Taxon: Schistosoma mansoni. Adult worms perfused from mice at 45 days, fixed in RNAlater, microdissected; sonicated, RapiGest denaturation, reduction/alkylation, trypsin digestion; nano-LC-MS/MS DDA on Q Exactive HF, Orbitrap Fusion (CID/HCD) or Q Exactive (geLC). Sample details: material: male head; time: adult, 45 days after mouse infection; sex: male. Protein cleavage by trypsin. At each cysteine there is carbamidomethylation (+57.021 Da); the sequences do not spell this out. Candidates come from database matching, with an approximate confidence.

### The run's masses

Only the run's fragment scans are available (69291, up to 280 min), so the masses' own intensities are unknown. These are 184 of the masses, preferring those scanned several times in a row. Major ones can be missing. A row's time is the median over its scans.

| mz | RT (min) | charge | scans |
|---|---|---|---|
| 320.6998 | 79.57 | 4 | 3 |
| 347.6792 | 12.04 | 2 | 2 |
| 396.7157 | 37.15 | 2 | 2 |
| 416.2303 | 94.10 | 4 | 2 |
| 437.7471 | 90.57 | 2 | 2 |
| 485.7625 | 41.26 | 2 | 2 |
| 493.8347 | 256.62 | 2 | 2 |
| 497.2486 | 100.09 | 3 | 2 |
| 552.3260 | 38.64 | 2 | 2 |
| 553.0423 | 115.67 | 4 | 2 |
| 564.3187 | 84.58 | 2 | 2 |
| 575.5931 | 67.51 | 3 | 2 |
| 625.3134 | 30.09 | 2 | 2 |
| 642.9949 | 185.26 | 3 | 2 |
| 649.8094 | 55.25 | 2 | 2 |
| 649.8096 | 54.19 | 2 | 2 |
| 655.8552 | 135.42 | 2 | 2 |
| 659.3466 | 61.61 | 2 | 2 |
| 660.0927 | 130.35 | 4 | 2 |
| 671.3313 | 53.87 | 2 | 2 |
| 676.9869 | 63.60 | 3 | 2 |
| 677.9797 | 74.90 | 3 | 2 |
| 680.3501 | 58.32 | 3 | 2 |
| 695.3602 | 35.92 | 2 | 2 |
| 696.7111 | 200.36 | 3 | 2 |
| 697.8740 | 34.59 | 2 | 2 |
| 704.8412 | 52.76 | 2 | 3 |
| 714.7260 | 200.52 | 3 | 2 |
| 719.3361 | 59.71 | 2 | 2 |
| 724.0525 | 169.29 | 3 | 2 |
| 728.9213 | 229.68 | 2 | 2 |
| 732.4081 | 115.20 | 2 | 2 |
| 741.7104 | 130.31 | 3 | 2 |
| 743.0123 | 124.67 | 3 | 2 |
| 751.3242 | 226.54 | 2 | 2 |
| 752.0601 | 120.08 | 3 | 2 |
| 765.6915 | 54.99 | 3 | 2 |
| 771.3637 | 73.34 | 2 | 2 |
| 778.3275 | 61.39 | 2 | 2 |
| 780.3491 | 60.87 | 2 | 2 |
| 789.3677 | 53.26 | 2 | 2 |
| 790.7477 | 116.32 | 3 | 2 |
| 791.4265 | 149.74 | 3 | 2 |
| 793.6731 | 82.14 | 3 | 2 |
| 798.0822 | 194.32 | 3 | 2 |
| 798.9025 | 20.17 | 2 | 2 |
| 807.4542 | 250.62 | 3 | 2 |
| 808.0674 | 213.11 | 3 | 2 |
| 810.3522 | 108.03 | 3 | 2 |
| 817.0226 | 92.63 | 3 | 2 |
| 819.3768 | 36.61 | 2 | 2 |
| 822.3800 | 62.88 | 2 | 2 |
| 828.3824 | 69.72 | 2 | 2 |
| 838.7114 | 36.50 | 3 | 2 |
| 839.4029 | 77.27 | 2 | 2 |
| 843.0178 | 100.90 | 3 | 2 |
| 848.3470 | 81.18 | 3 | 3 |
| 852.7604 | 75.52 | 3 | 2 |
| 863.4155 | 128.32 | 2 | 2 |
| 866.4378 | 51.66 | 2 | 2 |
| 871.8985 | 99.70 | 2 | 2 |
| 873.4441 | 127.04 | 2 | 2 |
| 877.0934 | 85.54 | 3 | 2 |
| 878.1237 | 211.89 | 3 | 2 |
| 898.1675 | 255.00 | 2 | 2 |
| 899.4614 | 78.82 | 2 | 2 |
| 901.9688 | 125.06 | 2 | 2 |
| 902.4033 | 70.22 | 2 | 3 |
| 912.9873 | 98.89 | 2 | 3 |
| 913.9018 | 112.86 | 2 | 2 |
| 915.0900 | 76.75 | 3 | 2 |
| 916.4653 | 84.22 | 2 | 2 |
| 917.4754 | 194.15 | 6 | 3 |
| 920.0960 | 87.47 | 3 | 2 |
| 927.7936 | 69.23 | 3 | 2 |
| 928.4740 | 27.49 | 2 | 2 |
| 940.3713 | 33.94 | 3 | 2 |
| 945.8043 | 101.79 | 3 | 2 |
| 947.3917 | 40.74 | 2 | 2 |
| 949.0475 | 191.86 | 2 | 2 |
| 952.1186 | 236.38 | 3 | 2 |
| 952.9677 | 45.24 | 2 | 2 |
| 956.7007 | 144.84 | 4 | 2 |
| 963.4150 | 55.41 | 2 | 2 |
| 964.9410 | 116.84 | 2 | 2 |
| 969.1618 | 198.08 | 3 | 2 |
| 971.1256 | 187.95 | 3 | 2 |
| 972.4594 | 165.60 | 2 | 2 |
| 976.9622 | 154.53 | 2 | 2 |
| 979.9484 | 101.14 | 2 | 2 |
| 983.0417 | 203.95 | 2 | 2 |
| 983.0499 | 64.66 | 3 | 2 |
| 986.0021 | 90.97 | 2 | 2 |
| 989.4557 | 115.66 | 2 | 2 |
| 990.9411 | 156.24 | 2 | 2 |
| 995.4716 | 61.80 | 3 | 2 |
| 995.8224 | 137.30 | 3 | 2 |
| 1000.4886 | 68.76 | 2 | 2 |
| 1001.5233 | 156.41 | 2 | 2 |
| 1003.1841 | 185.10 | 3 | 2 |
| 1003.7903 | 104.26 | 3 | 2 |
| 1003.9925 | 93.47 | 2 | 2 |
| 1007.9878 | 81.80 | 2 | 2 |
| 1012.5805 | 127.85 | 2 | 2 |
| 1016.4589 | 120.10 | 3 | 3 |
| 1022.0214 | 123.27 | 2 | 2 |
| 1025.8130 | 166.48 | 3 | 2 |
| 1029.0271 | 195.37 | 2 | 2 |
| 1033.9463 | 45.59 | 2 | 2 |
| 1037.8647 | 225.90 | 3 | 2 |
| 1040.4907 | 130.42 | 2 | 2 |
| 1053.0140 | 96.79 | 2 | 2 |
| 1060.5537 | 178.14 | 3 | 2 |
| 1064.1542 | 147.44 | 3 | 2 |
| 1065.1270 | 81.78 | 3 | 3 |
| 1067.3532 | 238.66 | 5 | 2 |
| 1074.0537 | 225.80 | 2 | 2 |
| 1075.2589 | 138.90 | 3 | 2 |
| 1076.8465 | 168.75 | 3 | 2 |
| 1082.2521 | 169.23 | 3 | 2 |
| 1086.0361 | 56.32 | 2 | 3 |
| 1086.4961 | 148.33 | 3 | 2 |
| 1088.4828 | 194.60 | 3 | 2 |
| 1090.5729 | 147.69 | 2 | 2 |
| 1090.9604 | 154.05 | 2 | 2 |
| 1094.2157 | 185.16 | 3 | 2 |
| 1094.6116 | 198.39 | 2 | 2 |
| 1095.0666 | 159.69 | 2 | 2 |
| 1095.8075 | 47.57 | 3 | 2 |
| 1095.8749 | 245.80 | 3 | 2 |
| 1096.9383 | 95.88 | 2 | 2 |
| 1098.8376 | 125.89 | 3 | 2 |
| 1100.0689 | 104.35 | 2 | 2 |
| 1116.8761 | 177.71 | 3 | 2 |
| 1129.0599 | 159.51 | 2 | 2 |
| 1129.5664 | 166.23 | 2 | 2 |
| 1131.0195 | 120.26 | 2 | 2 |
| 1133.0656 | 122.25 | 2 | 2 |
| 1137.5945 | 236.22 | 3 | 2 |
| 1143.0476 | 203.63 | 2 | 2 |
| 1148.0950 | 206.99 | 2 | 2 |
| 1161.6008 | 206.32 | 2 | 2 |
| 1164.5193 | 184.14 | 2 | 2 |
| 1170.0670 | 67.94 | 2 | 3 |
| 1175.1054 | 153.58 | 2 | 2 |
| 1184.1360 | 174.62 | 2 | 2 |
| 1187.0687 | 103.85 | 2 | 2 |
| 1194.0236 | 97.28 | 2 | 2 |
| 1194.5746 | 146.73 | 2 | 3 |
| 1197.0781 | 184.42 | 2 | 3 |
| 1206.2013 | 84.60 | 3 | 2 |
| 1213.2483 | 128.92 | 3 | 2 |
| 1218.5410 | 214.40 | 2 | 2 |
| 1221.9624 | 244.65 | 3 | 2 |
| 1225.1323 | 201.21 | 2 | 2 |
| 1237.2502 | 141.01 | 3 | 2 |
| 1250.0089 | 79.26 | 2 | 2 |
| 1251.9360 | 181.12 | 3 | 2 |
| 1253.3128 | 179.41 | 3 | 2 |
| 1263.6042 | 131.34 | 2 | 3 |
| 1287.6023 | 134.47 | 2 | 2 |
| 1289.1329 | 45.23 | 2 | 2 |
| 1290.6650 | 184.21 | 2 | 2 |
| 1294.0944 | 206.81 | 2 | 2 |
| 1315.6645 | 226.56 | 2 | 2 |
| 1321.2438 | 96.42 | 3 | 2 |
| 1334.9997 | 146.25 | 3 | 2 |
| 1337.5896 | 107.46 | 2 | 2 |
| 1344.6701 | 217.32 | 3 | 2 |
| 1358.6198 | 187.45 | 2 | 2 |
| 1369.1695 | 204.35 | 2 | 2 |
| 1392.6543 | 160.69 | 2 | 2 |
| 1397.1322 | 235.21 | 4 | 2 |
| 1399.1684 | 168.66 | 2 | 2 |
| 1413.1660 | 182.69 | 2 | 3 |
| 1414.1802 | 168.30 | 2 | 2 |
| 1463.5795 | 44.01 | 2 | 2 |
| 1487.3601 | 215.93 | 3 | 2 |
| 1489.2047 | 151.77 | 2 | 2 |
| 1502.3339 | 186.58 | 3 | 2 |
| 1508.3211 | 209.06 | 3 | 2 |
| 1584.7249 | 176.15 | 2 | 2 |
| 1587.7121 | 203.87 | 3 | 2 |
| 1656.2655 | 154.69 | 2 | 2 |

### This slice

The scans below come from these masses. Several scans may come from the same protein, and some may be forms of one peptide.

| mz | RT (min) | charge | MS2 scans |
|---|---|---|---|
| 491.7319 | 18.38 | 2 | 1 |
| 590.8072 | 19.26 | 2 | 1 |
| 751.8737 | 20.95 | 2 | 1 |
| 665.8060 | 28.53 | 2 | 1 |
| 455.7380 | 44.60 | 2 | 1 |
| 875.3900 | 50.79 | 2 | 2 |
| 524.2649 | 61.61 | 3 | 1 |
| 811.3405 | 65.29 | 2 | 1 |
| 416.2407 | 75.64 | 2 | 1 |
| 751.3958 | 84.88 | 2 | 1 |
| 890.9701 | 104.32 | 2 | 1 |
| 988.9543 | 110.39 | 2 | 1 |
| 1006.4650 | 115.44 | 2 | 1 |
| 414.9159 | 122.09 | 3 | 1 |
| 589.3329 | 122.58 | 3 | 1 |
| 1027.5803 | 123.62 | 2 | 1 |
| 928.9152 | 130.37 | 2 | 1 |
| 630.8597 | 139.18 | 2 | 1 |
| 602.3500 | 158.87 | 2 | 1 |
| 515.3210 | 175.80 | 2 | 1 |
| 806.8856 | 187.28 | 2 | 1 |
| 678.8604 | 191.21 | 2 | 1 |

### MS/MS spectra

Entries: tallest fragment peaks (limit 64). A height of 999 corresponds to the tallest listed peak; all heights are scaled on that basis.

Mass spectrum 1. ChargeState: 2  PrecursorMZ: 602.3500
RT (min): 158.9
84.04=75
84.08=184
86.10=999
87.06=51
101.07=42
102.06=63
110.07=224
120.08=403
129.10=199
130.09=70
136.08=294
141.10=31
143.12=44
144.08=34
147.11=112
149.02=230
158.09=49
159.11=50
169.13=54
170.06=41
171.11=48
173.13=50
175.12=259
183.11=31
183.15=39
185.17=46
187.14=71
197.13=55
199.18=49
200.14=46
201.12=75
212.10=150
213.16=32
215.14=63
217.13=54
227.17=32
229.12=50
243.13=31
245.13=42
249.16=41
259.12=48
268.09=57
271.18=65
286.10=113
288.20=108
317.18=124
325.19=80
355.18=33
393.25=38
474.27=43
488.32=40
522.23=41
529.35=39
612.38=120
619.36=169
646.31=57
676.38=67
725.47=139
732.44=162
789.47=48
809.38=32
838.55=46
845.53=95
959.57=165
Putative peptide: FPNLLMTVIR, probability 99%
From: Coatomer subunit beta (A0A3Q0KKR9)
Peak annotations: immonium L/I (86.10) | immonium N (87.06) | immonium F (120.08) | y1-NH3 (158.09) | int. TV-CO (173.13) | y1 (175.12) | int. TV-H2O (183.11) | int. VI-CO (185.17) | int. LL-CO (199.18) | int. TV (201.12) | int. PN (212.10) | int. VI (213.16) | a2 (217.13) | int. LL (227.17) | b2 (245.13) | y2-NH3 (271.18) | y2 (288.20) | int. PNL (325.19) | y4 (488.32) | y5 (619.36) | y6 (732.44) | y7 (845.53) | y8 (959.57)

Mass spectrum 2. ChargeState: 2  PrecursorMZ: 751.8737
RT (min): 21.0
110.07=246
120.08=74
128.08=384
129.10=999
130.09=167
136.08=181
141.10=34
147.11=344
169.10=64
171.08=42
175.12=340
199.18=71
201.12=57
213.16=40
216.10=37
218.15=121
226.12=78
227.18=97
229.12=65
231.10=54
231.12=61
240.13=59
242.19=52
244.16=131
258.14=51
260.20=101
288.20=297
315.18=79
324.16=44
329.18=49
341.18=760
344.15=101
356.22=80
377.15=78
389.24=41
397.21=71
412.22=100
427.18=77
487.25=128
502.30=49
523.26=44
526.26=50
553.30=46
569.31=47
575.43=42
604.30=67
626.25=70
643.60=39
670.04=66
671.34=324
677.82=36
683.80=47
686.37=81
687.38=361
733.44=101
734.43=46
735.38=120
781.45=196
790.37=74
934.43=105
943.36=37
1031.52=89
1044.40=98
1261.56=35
Putative peptide: LKDDLQNSNDNVK, probability 90%
From: Coatomer subunit beta (A0A3Q0KKR9)
Peak annotations: y1-H2O (129.10) | y1-NH3 (130.09) | y1 (147.11) | b2 (242.19) | y7 (790.37) | y9 (1031.52) | y11 (1261.56)

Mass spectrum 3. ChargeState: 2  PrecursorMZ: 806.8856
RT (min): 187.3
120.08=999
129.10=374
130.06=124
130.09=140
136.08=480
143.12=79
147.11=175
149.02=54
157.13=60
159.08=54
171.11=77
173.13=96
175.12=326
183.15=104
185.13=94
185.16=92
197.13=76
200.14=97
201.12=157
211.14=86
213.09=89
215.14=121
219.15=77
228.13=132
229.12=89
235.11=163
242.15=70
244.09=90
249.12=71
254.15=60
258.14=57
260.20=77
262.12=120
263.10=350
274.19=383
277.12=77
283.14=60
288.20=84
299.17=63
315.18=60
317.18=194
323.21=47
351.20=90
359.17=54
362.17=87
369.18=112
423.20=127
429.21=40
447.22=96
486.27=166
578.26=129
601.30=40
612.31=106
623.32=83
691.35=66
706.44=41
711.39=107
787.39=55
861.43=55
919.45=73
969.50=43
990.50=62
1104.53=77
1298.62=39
Putative peptide: FDVFNALDLMENGK, probability 99%
From: Glycylpeptide N-tetradecanoyltransferase (A0A3Q0KKD2)
Peak annotations: immonium F (120.08) | y1-H2O (129.10) | y1-NH3 (130.09) | y1 (147.11) | a2 (235.11) | b2 (263.10) | int. NAL (299.17) | b3 (362.17) | y4-H2O (429.21) | y4 (447.22) | y5 (578.26) | y6 (691.35) | y8 (919.45) | y9 (990.50) | y10 (1104.53)

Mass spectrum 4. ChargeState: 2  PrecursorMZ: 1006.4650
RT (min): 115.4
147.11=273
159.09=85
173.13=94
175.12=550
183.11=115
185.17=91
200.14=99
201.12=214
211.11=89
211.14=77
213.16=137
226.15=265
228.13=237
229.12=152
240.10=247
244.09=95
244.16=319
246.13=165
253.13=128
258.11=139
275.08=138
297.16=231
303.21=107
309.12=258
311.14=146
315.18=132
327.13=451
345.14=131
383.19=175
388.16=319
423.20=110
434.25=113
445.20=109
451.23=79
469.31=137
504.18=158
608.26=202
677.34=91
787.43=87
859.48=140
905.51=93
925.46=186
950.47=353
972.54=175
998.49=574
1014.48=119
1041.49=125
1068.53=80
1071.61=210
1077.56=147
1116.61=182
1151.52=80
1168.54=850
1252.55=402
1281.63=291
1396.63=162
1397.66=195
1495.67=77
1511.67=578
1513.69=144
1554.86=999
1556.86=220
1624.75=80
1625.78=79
Putative peptide: LNCIDDINETFNEMKR, probability 99%
From: Glucose transport protein (GTP4, Q26581)
Peak annotations: y1 (175.12) | a2 (200.14) | b2-NH3 (211.11) | b2 (228.13) | y2 (303.21) | int. NET-H2O (327.13) | int. NET (345.14) | b3 (388.16) | y3 (434.25) | int. CIDD (504.18) | y5 (677.34) | y7 (925.46) | y9-NH3 (1151.52) | y9 (1168.54) | y10 (1281.63) | y11 (1396.63) | y12 (1511.67) | y13 (1624.75)

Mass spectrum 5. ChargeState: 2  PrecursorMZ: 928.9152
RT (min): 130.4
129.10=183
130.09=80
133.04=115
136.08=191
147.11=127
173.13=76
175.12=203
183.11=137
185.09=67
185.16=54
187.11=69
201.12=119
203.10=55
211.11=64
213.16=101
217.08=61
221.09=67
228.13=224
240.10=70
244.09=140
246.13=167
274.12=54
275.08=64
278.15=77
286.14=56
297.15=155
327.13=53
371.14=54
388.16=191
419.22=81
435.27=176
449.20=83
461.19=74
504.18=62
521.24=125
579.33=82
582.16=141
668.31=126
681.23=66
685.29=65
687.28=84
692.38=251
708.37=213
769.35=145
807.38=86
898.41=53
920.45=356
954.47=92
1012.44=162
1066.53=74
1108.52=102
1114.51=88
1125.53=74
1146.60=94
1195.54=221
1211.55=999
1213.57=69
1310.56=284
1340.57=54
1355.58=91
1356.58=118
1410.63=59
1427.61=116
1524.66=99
Putative peptide: LNCIDDINETFNEMK with an M+1 precursor, probability 99%
From: Glucose transport protein (GTP4, Q26581)
Peak annotations: y1-H2O (129.10) | y1-NH3 (130.09) | immonium C(cam) (133.04) | y1 (147.11) | b2-NH3 (211.11) | b2 (228.13) | y2 (278.15) | b3-NH3 (371.14) | b3 (388.16) | y4 (521.24) | y5 (668.31) | y6 (769.35) | y8 (1012.44) | y9 (1125.53) | y11 (1355.58) | y11 isotope (1356.58)

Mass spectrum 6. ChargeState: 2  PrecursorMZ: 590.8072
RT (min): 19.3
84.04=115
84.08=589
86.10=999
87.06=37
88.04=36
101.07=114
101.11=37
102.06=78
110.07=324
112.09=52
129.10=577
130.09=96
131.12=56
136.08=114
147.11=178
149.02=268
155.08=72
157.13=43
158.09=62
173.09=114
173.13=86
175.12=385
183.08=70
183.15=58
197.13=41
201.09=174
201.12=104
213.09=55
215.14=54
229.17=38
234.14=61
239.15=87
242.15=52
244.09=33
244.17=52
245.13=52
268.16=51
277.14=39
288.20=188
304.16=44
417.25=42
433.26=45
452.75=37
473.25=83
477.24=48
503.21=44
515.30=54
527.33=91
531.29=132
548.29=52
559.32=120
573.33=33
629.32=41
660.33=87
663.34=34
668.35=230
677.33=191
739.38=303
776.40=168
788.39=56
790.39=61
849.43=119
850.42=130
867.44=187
Putative peptide: EAIQAHNELR, probability 99%
From: Venom allergen-like (VAL) 16 protein (A0A3Q0KKQ2)
Peak annotations: immonium E-H2O (84.04) | immonium L/I (86.10) | immonium N (87.06) | immonium Q (101.07) | a1 (102.06) | immonium H (110.07) | immonium R-NH3 (112.09) | y1-NH3 (158.09) | a2 (173.09) | y1 (175.12) | b2-H2O (183.08) | b2 (201.09) | int. IQ (242.15) | int. NE (244.09) | y2 (288.20) | y3 (417.25) | y4 (531.29) | y5 (668.35) | y6 (739.38) | y7-H2O (849.43) | y7-NH3 (850.42) | y7 (867.44)

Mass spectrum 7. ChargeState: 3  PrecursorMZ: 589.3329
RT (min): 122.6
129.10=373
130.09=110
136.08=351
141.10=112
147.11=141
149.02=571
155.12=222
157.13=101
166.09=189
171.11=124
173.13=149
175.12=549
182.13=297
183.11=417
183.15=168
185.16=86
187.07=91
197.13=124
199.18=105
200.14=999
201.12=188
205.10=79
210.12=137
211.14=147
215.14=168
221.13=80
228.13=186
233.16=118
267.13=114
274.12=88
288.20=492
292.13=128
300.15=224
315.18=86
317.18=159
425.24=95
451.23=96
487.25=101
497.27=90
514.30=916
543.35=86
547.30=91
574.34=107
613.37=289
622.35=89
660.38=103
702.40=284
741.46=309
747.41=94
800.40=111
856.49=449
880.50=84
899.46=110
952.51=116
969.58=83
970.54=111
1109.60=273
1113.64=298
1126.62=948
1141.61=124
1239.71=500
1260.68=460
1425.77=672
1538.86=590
Putative peptide: QVIGELPLVDEELRR, probability 90%
From: Coatomer subunit beta (A0A3Q0KKR9)
Peak annotations: y1 (175.12) | a2 (200.14) | b2-H2O (210.12) | b2 (228.13) | int. IGE (300.15) | int. PLVD (425.24) | b6-H2O (622.35) | y5 (702.40) | y6-NH3 (800.40) | y7-NH3 (899.46) | y9-NH3 (1109.60) | y9 (1126.62) | y10 (1239.71) | y12 (1425.77) | y13 (1538.86)

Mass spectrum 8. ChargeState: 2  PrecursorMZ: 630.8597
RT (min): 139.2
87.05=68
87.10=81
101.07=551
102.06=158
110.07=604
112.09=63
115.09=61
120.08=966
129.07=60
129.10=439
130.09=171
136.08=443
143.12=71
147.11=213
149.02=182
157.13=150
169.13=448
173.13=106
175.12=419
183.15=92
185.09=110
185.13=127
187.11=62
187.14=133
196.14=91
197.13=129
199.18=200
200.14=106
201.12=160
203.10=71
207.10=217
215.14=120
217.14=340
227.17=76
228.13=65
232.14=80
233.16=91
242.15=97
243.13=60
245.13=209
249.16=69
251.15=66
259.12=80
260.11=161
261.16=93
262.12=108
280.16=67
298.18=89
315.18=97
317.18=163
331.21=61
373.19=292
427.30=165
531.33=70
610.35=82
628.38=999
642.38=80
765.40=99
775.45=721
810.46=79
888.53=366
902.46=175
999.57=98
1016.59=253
Putative peptide: LMQIFPSIVGR, probability 99%
From: Coatomer subunit beta (A0A3Q0KKR9)
Peak annotations: immonium Q (101.07) | immonium R-NH3 (112.09) | immonium F (120.08) | y1 (175.12) | a2 (217.14) | y2 (232.14) | b2 (245.13) | int. PSI-H2O (280.16) | int. PSI (298.18) | y3 (331.21) | b3 (373.19) | y5 (531.33) | y6 (628.38) | y7 (775.45) | y8 (888.53) | y9-NH3 (999.57) | y9 (1016.59)

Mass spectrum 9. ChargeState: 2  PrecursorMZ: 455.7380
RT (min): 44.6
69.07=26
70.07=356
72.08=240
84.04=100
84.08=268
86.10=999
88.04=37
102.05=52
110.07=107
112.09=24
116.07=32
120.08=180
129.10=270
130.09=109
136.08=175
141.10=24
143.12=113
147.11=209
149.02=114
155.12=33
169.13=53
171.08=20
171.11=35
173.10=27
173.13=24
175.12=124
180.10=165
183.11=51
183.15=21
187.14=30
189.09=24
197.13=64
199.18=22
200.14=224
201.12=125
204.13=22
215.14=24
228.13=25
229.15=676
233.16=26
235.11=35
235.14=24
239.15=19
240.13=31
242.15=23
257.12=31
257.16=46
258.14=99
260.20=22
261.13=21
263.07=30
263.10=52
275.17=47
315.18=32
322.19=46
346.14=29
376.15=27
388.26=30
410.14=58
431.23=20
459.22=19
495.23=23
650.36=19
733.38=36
Putative peptide: LM(ox)DFIQK, probability 99%
From: Tetraspanin (A0A3Q0KDF8)
Peak annotations: immonium Q-NH3 (84.04) | immonium K-NH3 (84.08) | immonium L/I (86.10) | immonium D (88.04) | immonium F (120.08) | y1-H2O (129.10) | y1-NH3 (130.09) | y1 (147.11) | b2-CH4SO (197.13) | y2-H2O (257.16) | y2-NH3 (258.14) | b2 (261.13) | y2 (275.17) | b3 (376.15) | y3 (388.26) | int. M(ox)DF (410.14) | b4-CH4SO (459.22) | y6-CH4SO (733.38)

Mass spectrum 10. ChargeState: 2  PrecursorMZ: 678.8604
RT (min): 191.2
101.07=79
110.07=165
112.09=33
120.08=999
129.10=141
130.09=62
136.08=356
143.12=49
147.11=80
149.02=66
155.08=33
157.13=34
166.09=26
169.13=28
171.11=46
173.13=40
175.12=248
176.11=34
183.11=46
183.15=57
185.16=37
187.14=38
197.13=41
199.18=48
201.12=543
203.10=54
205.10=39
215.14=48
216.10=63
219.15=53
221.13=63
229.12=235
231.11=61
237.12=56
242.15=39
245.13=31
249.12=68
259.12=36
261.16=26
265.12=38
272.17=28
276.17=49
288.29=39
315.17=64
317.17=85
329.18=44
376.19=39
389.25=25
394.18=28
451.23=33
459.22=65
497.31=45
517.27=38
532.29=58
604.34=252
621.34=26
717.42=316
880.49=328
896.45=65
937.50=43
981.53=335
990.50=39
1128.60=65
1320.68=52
Putative peptide: DLFTYLSQITR, probability 99%
From: Coatomer subunit beta (A0A3Q0KKR9)
Peak annotations: immonium Q (101.07) | immonium R-NH3 (112.09) | immonium F (120.08) | immonium Y (136.08) | y1 (175.12) | int. IT-CO (187.14) | int. IT-H2O (197.13) | a2 (201.12) | int. IT (215.14) | int. SQ (216.10) | int. FT-CO (221.13) | b2 (229.12) | int. FT-H2O (231.11) | int. TY-CO (237.12) | int. QI (242.15) | int. FT (249.12) | int. LF (261.16) | int. TY (265.12) | y2 (276.17) | int. LSQ (329.18) | b3 (376.19) | y3 (389.25) | b4-H2O (459.22) | y5 (604.34) | y6 (717.42) | y7 (880.49) | y8 (981.53) | y9 (1128.60)

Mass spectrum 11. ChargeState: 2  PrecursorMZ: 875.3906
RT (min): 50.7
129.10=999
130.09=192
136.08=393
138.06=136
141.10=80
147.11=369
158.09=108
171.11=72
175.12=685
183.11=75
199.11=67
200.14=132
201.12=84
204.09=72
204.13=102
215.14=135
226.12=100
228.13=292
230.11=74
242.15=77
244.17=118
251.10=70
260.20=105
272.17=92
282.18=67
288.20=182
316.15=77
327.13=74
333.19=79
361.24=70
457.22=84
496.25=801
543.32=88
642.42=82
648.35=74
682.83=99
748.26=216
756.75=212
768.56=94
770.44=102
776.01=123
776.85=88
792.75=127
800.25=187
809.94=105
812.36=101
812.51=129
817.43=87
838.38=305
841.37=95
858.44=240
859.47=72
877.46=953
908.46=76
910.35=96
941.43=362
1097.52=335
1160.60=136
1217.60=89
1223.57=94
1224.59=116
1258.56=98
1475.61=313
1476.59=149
Putative peptide: KFGCCGVTSAADYGTR, probability 90%
From: Tetraspanin (A0A3Q0KDF8)
Peak annotations: immonium Y (136.08) | y1-NH3 (158.09) | y1 (175.12) | int. SAA (230.11) | b3 (333.19) | y4 (496.25) | y9 (941.43) | y11 (1097.52)

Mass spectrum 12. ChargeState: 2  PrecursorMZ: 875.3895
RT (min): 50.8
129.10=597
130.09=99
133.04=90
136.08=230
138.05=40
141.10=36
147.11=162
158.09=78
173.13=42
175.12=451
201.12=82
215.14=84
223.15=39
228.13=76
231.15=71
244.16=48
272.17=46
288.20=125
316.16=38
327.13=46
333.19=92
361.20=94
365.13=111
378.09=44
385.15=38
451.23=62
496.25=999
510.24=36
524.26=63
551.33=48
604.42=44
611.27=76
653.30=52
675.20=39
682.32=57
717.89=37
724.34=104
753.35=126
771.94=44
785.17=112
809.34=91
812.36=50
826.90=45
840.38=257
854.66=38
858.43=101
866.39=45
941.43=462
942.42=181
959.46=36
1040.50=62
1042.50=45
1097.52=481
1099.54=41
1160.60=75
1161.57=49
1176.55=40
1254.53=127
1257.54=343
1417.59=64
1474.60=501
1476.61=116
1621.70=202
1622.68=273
Same precursor as scan 11 and at about the same time. The peaks in common include scan 11's b3, y1, y4, y9 and y11.
Putative peptide: KFGCCGVTSAADYGTR, probability 99%
From: Tetraspanin (A0A3Q0KDF8)
Peak annotations: immonium C(cam) (133.04) | immonium Y (136.08) | y1-NH3 (158.09) | int. VT-CO (173.13) | y1 (175.12) | int. VT (201.12) | b3-NH3 (316.16) | b3 (333.19) | int. FGC (365.13) | int. GCC (378.09) | y4 (496.25) | y5 (611.27) | y6 (682.32) | y7 (753.35) | b7 (809.34) | y8 (840.38) | prec-H2O 2+ (866.39) | y9 (941.43) | y10 (1040.50) | y11 (1097.52) | b12 (1254.53) | y12 (1257.54) | b13 (1417.59) | b14 (1474.60) | y15 (1621.70)

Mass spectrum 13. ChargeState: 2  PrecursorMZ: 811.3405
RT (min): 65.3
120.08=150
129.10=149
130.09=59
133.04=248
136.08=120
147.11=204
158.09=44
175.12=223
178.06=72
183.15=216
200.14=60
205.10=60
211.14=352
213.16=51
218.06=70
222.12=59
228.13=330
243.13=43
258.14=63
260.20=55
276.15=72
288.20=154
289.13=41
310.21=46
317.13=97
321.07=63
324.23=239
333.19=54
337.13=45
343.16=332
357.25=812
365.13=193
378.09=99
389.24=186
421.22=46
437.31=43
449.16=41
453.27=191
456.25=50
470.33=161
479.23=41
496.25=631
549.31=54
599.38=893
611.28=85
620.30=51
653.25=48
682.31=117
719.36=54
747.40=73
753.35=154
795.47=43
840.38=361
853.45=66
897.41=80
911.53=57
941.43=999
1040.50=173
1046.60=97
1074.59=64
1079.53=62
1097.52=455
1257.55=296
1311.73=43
Relative to scan 12, this peptide measures about 128.10 Da lighter. Recurring here: that scan's y5, y6, y7, y8, y9, y10, y11 and y12. Shifted by that mass: scan 12's b3 to 205.10 (b2 here).
Putative peptide: FGCCGVTSAADYGTR, probability 99%
From: Tetraspanin (A0A3Q0KDF8)
Peak annotations: immonium F (120.08) | immonium C(cam) (133.04) | immonium Y (136.08) | y1-NH3 (158.09) | y1 (175.12) | b2 (205.10) | int. GVT (258.14) | int. CGV (317.13) | y3 (333.19) | a3 (337.13) | b3 (365.13) | int. GCC (378.09) | y4-NH3 (479.23) | y4 (496.25) | y5 (611.28) | y6 (682.31) | y7 (753.35) | y8 (840.38) | y9 (941.43) | y10 (1040.50) | y11 (1097.52) | y12 (1257.55)

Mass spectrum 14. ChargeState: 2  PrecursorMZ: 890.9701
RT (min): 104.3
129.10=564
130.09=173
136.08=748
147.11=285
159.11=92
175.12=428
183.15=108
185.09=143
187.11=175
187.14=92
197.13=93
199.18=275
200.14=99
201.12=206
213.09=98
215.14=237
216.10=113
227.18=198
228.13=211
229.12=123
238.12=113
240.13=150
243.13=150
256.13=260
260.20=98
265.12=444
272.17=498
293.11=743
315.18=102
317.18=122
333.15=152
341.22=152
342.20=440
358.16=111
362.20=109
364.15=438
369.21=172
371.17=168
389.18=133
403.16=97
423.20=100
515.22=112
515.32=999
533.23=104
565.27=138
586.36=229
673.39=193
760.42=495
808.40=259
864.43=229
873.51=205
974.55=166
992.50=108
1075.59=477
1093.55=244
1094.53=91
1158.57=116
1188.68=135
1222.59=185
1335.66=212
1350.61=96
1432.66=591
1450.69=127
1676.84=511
Putative peptide: YEAAGTLTTLSSAPSAIK, probability 99%
From: Coatomer subunit beta (A0A3Q0KKR9)
Peak annotations: y1-H2O (129.10) | y1-NH3 (130.09) | immonium Y (136.08) | y1 (147.11) | int. SAP-H2O (238.12) | int. SAP (256.13) | y2 (260.20) | a2 (265.12) | b2 (293.11) | b3 (364.15) | int. PSAI (369.21) | y5 (515.32) | y6 (586.36) | y7 (673.39) | y8 (760.42) | y9 (873.51) | y10 (974.55) | y11 (1075.59) | y12 (1188.68) | b15 (1450.69)

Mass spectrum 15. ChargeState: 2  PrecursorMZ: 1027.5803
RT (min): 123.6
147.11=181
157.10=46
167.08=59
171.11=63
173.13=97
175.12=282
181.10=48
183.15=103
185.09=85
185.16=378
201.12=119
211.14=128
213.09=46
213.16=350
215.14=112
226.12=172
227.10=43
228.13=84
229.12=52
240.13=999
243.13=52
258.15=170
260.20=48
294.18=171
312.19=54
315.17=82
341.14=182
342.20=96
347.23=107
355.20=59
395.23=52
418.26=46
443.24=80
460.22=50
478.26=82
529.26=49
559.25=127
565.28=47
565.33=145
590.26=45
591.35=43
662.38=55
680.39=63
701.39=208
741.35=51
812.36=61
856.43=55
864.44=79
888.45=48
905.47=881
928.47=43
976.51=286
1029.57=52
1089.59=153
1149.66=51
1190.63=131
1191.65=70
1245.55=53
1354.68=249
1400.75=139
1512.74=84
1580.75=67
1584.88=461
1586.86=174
Putative peptide: LVEKPSPLTIAPQDFASIK, probability 99%
From: Coatomer subunit beta (A0A3Q0KKR9)
Peak annotations: y1 (147.11) | a2 (185.16) | b2 (213.16) | y2 (260.20) | int. PLT-H2O (294.18) | int. PLT (312.19) | int. PQD (341.14) | b3 (342.20) | y3 (347.23) | int. EKP (355.20) | int. PSPL (395.23) | y4 (418.26) | int. PQDFA (559.25) | y5 (565.33) | y8-NH3 (888.45) | y8 (905.47) | y9 (976.51) | y10 (1089.59) | y11 (1190.63) | y13 (1400.75) | y15 (1584.88)

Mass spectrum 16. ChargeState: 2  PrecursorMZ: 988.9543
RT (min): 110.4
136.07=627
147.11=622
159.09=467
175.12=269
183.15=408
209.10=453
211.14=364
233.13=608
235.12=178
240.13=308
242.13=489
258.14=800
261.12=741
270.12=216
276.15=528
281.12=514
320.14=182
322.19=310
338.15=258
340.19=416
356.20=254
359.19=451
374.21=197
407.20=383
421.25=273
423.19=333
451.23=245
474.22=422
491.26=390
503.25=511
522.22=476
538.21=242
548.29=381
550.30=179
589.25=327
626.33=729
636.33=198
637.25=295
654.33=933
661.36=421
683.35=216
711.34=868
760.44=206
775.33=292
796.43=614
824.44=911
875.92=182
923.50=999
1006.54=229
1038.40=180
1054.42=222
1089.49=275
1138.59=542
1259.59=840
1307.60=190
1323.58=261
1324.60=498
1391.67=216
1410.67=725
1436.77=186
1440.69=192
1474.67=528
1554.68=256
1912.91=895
Putative peptide: no confident match

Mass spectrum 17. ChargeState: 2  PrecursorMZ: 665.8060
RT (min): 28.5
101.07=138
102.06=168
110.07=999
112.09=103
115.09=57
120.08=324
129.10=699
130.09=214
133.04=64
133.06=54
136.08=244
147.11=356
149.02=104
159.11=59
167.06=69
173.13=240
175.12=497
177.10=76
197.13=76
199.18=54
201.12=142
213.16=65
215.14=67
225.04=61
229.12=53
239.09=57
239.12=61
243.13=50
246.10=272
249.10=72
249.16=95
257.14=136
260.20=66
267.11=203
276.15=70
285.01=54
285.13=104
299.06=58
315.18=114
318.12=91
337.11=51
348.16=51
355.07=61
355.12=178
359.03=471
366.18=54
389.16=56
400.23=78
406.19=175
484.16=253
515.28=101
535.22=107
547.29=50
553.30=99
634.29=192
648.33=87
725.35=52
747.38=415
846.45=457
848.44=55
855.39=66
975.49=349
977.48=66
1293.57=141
Putative peptide: GCHEVLVEACR with an M+1 precursor, probability 99%
From: Tetraspanin (A0A3Q0KDF8)
Peak annotations: immonium E (102.06) | immonium H (110.07) | immonium R-NH3 (112.09) | immonium C(cam) (133.04) | y1 (175.12) | y2-NH3 (318.12) | b3-H2O (337.11) | int. HEV-H2O (348.16) | b3 (355.12) | int. HEV (366.18) | y3-NH3 (389.16) | y3 (406.19) | b4 (484.16) | y4 (535.22) | y5 (634.29) | y6 (747.38) | y7 (846.45) | y8 (975.49)

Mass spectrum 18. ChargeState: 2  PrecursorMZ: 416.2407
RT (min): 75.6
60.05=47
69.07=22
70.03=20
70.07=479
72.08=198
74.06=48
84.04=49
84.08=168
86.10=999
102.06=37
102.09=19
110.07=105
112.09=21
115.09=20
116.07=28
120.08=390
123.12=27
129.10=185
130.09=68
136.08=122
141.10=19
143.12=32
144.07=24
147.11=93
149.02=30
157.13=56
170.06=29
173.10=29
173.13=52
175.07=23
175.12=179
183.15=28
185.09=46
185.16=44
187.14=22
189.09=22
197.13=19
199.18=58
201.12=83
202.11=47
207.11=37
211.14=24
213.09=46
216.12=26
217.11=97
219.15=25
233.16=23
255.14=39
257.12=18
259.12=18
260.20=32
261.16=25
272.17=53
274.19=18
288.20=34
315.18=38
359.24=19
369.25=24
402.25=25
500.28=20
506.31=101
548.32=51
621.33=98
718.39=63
Putative peptide: LPDFIAR, probability 98%
From: PSP domain-containing protein (A0A5K4FAS4)
Peak annotations: immonium P (70.07) | immonium L/I (86.10) | immonium R-NH3 (112.09) | immonium F (120.08) | y1 (175.12) | a2 (183.15) | int. PD-CO (185.09) | b2 (211.14) | int. PD (213.09) | int. FI-CO (233.16) | int. FI (261.16) | y3 (359.24) | y4 (506.31) | y5 (621.33) | y6 (718.39)

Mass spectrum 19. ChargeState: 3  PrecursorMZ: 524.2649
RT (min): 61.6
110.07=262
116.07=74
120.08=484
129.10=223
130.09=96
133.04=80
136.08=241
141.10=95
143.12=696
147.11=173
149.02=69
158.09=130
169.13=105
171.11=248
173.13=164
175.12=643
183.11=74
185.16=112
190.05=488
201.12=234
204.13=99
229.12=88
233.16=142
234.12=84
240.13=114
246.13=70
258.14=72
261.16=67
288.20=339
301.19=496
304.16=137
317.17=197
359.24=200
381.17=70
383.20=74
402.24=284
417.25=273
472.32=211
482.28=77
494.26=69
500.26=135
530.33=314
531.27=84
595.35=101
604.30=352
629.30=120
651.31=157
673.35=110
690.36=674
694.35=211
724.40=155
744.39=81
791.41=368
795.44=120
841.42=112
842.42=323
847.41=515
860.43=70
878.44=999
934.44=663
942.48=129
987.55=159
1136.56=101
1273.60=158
Putative peptide: RPEVLEAFEHTSR, probability 90%
From: Coatomer subunit beta (A0A3Q0KKR9)
Peak annotations: immonium H (110.07) | immonium F (120.08) | y1-NH3 (158.09) | y1 (175.12) | b3 (383.20) | b4 (482.28) | y4 (500.26) | b5 (595.35) | y5 (629.30) | b6 (724.40) | b7 (795.44) | y7 (847.41)
Further peaks fit a co-eluting peptide: GLSTCLIER, charge 2, m/z 524.78; its peaks: b2 (171.11) | b3 (258.14) | y2 (304.16) | y3 (417.25) | y4 (530.33) | y5 (690.36) | y6 (791.41) | y7 (878.44)

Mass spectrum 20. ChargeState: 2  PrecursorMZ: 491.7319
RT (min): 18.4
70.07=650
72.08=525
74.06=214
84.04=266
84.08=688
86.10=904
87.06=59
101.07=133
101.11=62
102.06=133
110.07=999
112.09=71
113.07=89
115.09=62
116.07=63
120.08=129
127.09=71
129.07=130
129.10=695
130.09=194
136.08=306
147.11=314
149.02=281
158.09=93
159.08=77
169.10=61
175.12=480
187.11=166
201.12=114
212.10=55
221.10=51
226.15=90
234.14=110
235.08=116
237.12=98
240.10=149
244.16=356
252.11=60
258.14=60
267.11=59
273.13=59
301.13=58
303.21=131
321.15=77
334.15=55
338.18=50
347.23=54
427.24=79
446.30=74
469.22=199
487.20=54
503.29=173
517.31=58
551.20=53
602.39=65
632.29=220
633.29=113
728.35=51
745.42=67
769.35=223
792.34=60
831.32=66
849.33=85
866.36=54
Putative peptide: VNHYMYR, probability 99%
From: Tetraspanin (A0A3Q0KDF8)
Peak annotations: immonium V (72.08) | immonium N (87.06) | immonium H (110.07) | immonium R-NH3 (112.09) | immonium Y (136.08) | y1-NH3 (158.09) | y1 (175.12) | y2-NH3 (321.15) | b3-NH3 (334.15) | y2 (338.18) | y3 (469.22) | y5 (769.35) | y6-NH3 (866.36)

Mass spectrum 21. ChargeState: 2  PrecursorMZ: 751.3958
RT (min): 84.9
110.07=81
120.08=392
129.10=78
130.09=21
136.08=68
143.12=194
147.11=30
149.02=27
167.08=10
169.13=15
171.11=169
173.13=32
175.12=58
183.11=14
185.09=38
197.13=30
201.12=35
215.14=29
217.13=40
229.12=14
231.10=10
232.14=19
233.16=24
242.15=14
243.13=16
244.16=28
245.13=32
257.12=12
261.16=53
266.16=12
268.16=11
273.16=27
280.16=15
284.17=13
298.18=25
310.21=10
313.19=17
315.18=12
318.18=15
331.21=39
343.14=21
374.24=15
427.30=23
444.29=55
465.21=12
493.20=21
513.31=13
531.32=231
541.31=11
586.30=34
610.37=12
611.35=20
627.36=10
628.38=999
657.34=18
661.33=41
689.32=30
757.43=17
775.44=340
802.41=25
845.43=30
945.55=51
Putative peptide: QLVEVNYLCVHK, probability 90%
From: Glycylpeptide N-tetradecanoyltransferase (A0A3Q0KKD2)
Peak annotations: immonium H (110.07) | y1-H2O (129.10) | y1-NH3 (130.09) | immonium Y (136.08) | y1 (147.11) | b2 (242.15) | y2-H2O (266.16) | y2 (284.17) | y6-NH3 (802.41)

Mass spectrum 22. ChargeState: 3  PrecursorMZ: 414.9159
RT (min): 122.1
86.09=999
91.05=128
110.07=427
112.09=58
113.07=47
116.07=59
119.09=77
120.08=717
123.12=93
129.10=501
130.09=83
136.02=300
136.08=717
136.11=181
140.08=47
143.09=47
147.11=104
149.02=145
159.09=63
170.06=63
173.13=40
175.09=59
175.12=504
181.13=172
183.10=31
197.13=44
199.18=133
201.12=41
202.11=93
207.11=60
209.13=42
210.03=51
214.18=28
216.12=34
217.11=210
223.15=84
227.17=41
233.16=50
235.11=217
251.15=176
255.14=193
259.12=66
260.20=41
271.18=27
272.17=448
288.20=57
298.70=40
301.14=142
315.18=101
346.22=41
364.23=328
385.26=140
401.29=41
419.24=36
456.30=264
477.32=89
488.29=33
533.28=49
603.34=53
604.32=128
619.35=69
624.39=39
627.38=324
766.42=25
Putative peptide: LLHLFYALPR, probability 99%
From: Amidase domain-containing protein (A0A5K4FCC2)
Peak annotations: immonium H (110.07) | immonium R-NH3 (112.09) | immonium F (120.08) | immonium Y (136.08) | y1 (175.12) | a2 (199.18) | int. YA-CO (207.11) | int. LH-CO (223.15) | b2 (227.17) | int. YA (235.11) | int. LH (251.15) | y2-NH3 (255.14) | y2 (272.17) | b3-H2O (346.22) | b3 (364.23) | y3 (385.26) | y4 (456.30) | b4 (477.32) | y5 (619.35) | b5 (624.39) | y6 (766.42)

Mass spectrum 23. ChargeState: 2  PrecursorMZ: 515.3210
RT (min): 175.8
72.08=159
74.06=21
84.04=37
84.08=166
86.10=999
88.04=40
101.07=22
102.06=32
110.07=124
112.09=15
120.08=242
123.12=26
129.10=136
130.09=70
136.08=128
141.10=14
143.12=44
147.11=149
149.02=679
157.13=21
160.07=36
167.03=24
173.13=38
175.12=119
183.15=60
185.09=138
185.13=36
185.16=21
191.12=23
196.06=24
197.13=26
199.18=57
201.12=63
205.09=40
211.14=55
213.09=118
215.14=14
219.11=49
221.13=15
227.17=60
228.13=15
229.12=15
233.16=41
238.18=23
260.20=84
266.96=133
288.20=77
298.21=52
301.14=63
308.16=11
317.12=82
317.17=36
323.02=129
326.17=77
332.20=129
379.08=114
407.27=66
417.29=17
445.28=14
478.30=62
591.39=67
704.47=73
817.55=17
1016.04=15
Putative peptide: DPLLLAFLK, probability 99%
From: PSP domain-containing protein (A0A5K4FAS4)
Peak annotations: immonium K-NH3 (84.08) | immonium L/I (86.10) | a1 (88.04) | immonium F (120.08) | y1-H2O (129.10) | y1-NH3 (130.09) | y1 (147.11) | a2 (185.09) | b2 (213.09) | y2 (260.20) | int. LLA (298.21) | b3-H2O (308.16) | b3 (326.17) | int. LAF (332.20) | y3 (407.27) | int. LLAF (445.28) | y4 (478.30) | y5 (591.39) | y6 (704.47) | y7 (817.55)

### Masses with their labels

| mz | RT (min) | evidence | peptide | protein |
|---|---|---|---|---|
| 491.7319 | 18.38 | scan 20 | VNHYMYR | Tetraspanin (A0A3Q0KDF8) |
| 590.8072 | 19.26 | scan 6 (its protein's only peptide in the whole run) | EAIQAHNELR | Venom allergen-like (VAL) 16 protein (A0A3Q0KKQ2) (rests on one peptide) |
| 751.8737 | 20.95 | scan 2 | LKDDLQNSNDNVK | Coatomer subunit beta (A0A3Q0KKR9) |
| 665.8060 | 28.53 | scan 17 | GCHEVLVEACR with an M+1 precursor | Tetraspanin (A0A3Q0KDF8) |
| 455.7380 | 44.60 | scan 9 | LM(ox)DFIQK | Tetraspanin (A0A3Q0KDF8) |
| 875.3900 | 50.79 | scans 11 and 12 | KFGCCGVTSAADYGTR | Tetraspanin (A0A3Q0KDF8) |
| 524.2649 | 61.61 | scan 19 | RPEVLEAFEHTSR | Coatomer subunit beta (A0A3Q0KKR9) |
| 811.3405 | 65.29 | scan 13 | FGCCGVTSAADYGTR | Tetraspanin (A0A3Q0KDF8) |
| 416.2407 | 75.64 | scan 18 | LPDFIAR | PSP domain-containing protein (A0A5K4FAS4) |
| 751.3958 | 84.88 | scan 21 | QLVEVNYLCVHK | Glycylpeptide N-tetradecanoyltransferase (A0A3Q0KKD2) |
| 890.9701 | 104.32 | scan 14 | YEAAGTLTTLSSAPSAIK | Coatomer subunit beta (A0A3Q0KKR9) |
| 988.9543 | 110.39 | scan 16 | no label | - |
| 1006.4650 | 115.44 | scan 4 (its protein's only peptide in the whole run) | LNCIDDINETFNEMKR | GTP4 (rests on one peptide) |
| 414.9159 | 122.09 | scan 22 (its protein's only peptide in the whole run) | LLHLFYALPR | Amidase domain-containing protein (A0A5K4FCC2) (rests on one peptide) |
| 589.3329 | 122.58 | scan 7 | QVIGELPLVDEELRR | Coatomer subunit beta (A0A3Q0KKR9) |
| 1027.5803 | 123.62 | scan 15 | LVEKPSPLTIAPQDFASIK | Coatomer subunit beta (A0A3Q0KKR9) |
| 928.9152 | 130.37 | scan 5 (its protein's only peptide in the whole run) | LNCIDDINETFNEMK with an M+1 precursor | GTP4 (rests on one peptide) |
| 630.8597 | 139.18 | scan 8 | LMQIFPSIVGR | Coatomer subunit beta (A0A3Q0KKR9) |
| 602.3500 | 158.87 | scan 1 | FPNLLMTVIR | Coatomer subunit beta (A0A3Q0KKR9) |
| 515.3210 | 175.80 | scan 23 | DPLLLAFLK | PSP domain-containing protein (A0A5K4FAS4) |
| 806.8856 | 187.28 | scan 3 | FDVFNALDLMENGK | Glycylpeptide N-tetradecanoyltransferase (A0A3Q0KKD2) |
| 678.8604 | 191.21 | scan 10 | DLFTYLSQITR | Coatomer subunit beta (A0A3Q0KKR9) |

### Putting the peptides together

- Scans 1, 2, 7, 8, 10, 14, 15 and 19: 8 peptides of Coatomer subunit beta (A0A3Q0KKR9). These scans cover residues 25-37, 54-63, 261-278, 459-469, 498-512, 676-688, 828-846 and 921-931 of its 1048 residues.
- Scans 3 and 21: 2 peptides of Glycylpeptide N-tetradecanoyltransferase (A0A3Q0KKD2). These scans cover residues 203-214 and 409-422 of its 458 residues.
- Scans 4 and 5: 2 peptides of Glucose transport protein (GTP4, Q26581). These scans cover residues 235-250 of its 505 residues.
- Scans 9, 11, 12, 13, 17 and 20: 5 peptides of Tetraspanin (A0A3Q0KDF8). These scans cover residues 115-121, 142-164 and 182-192 of its 227 residues.
- Scans 18 and 23: 2 peptides of PSP domain-containing protein (A0A5K4FAS4). These scans cover residues 198-206 and 238-244 of its 679 residues.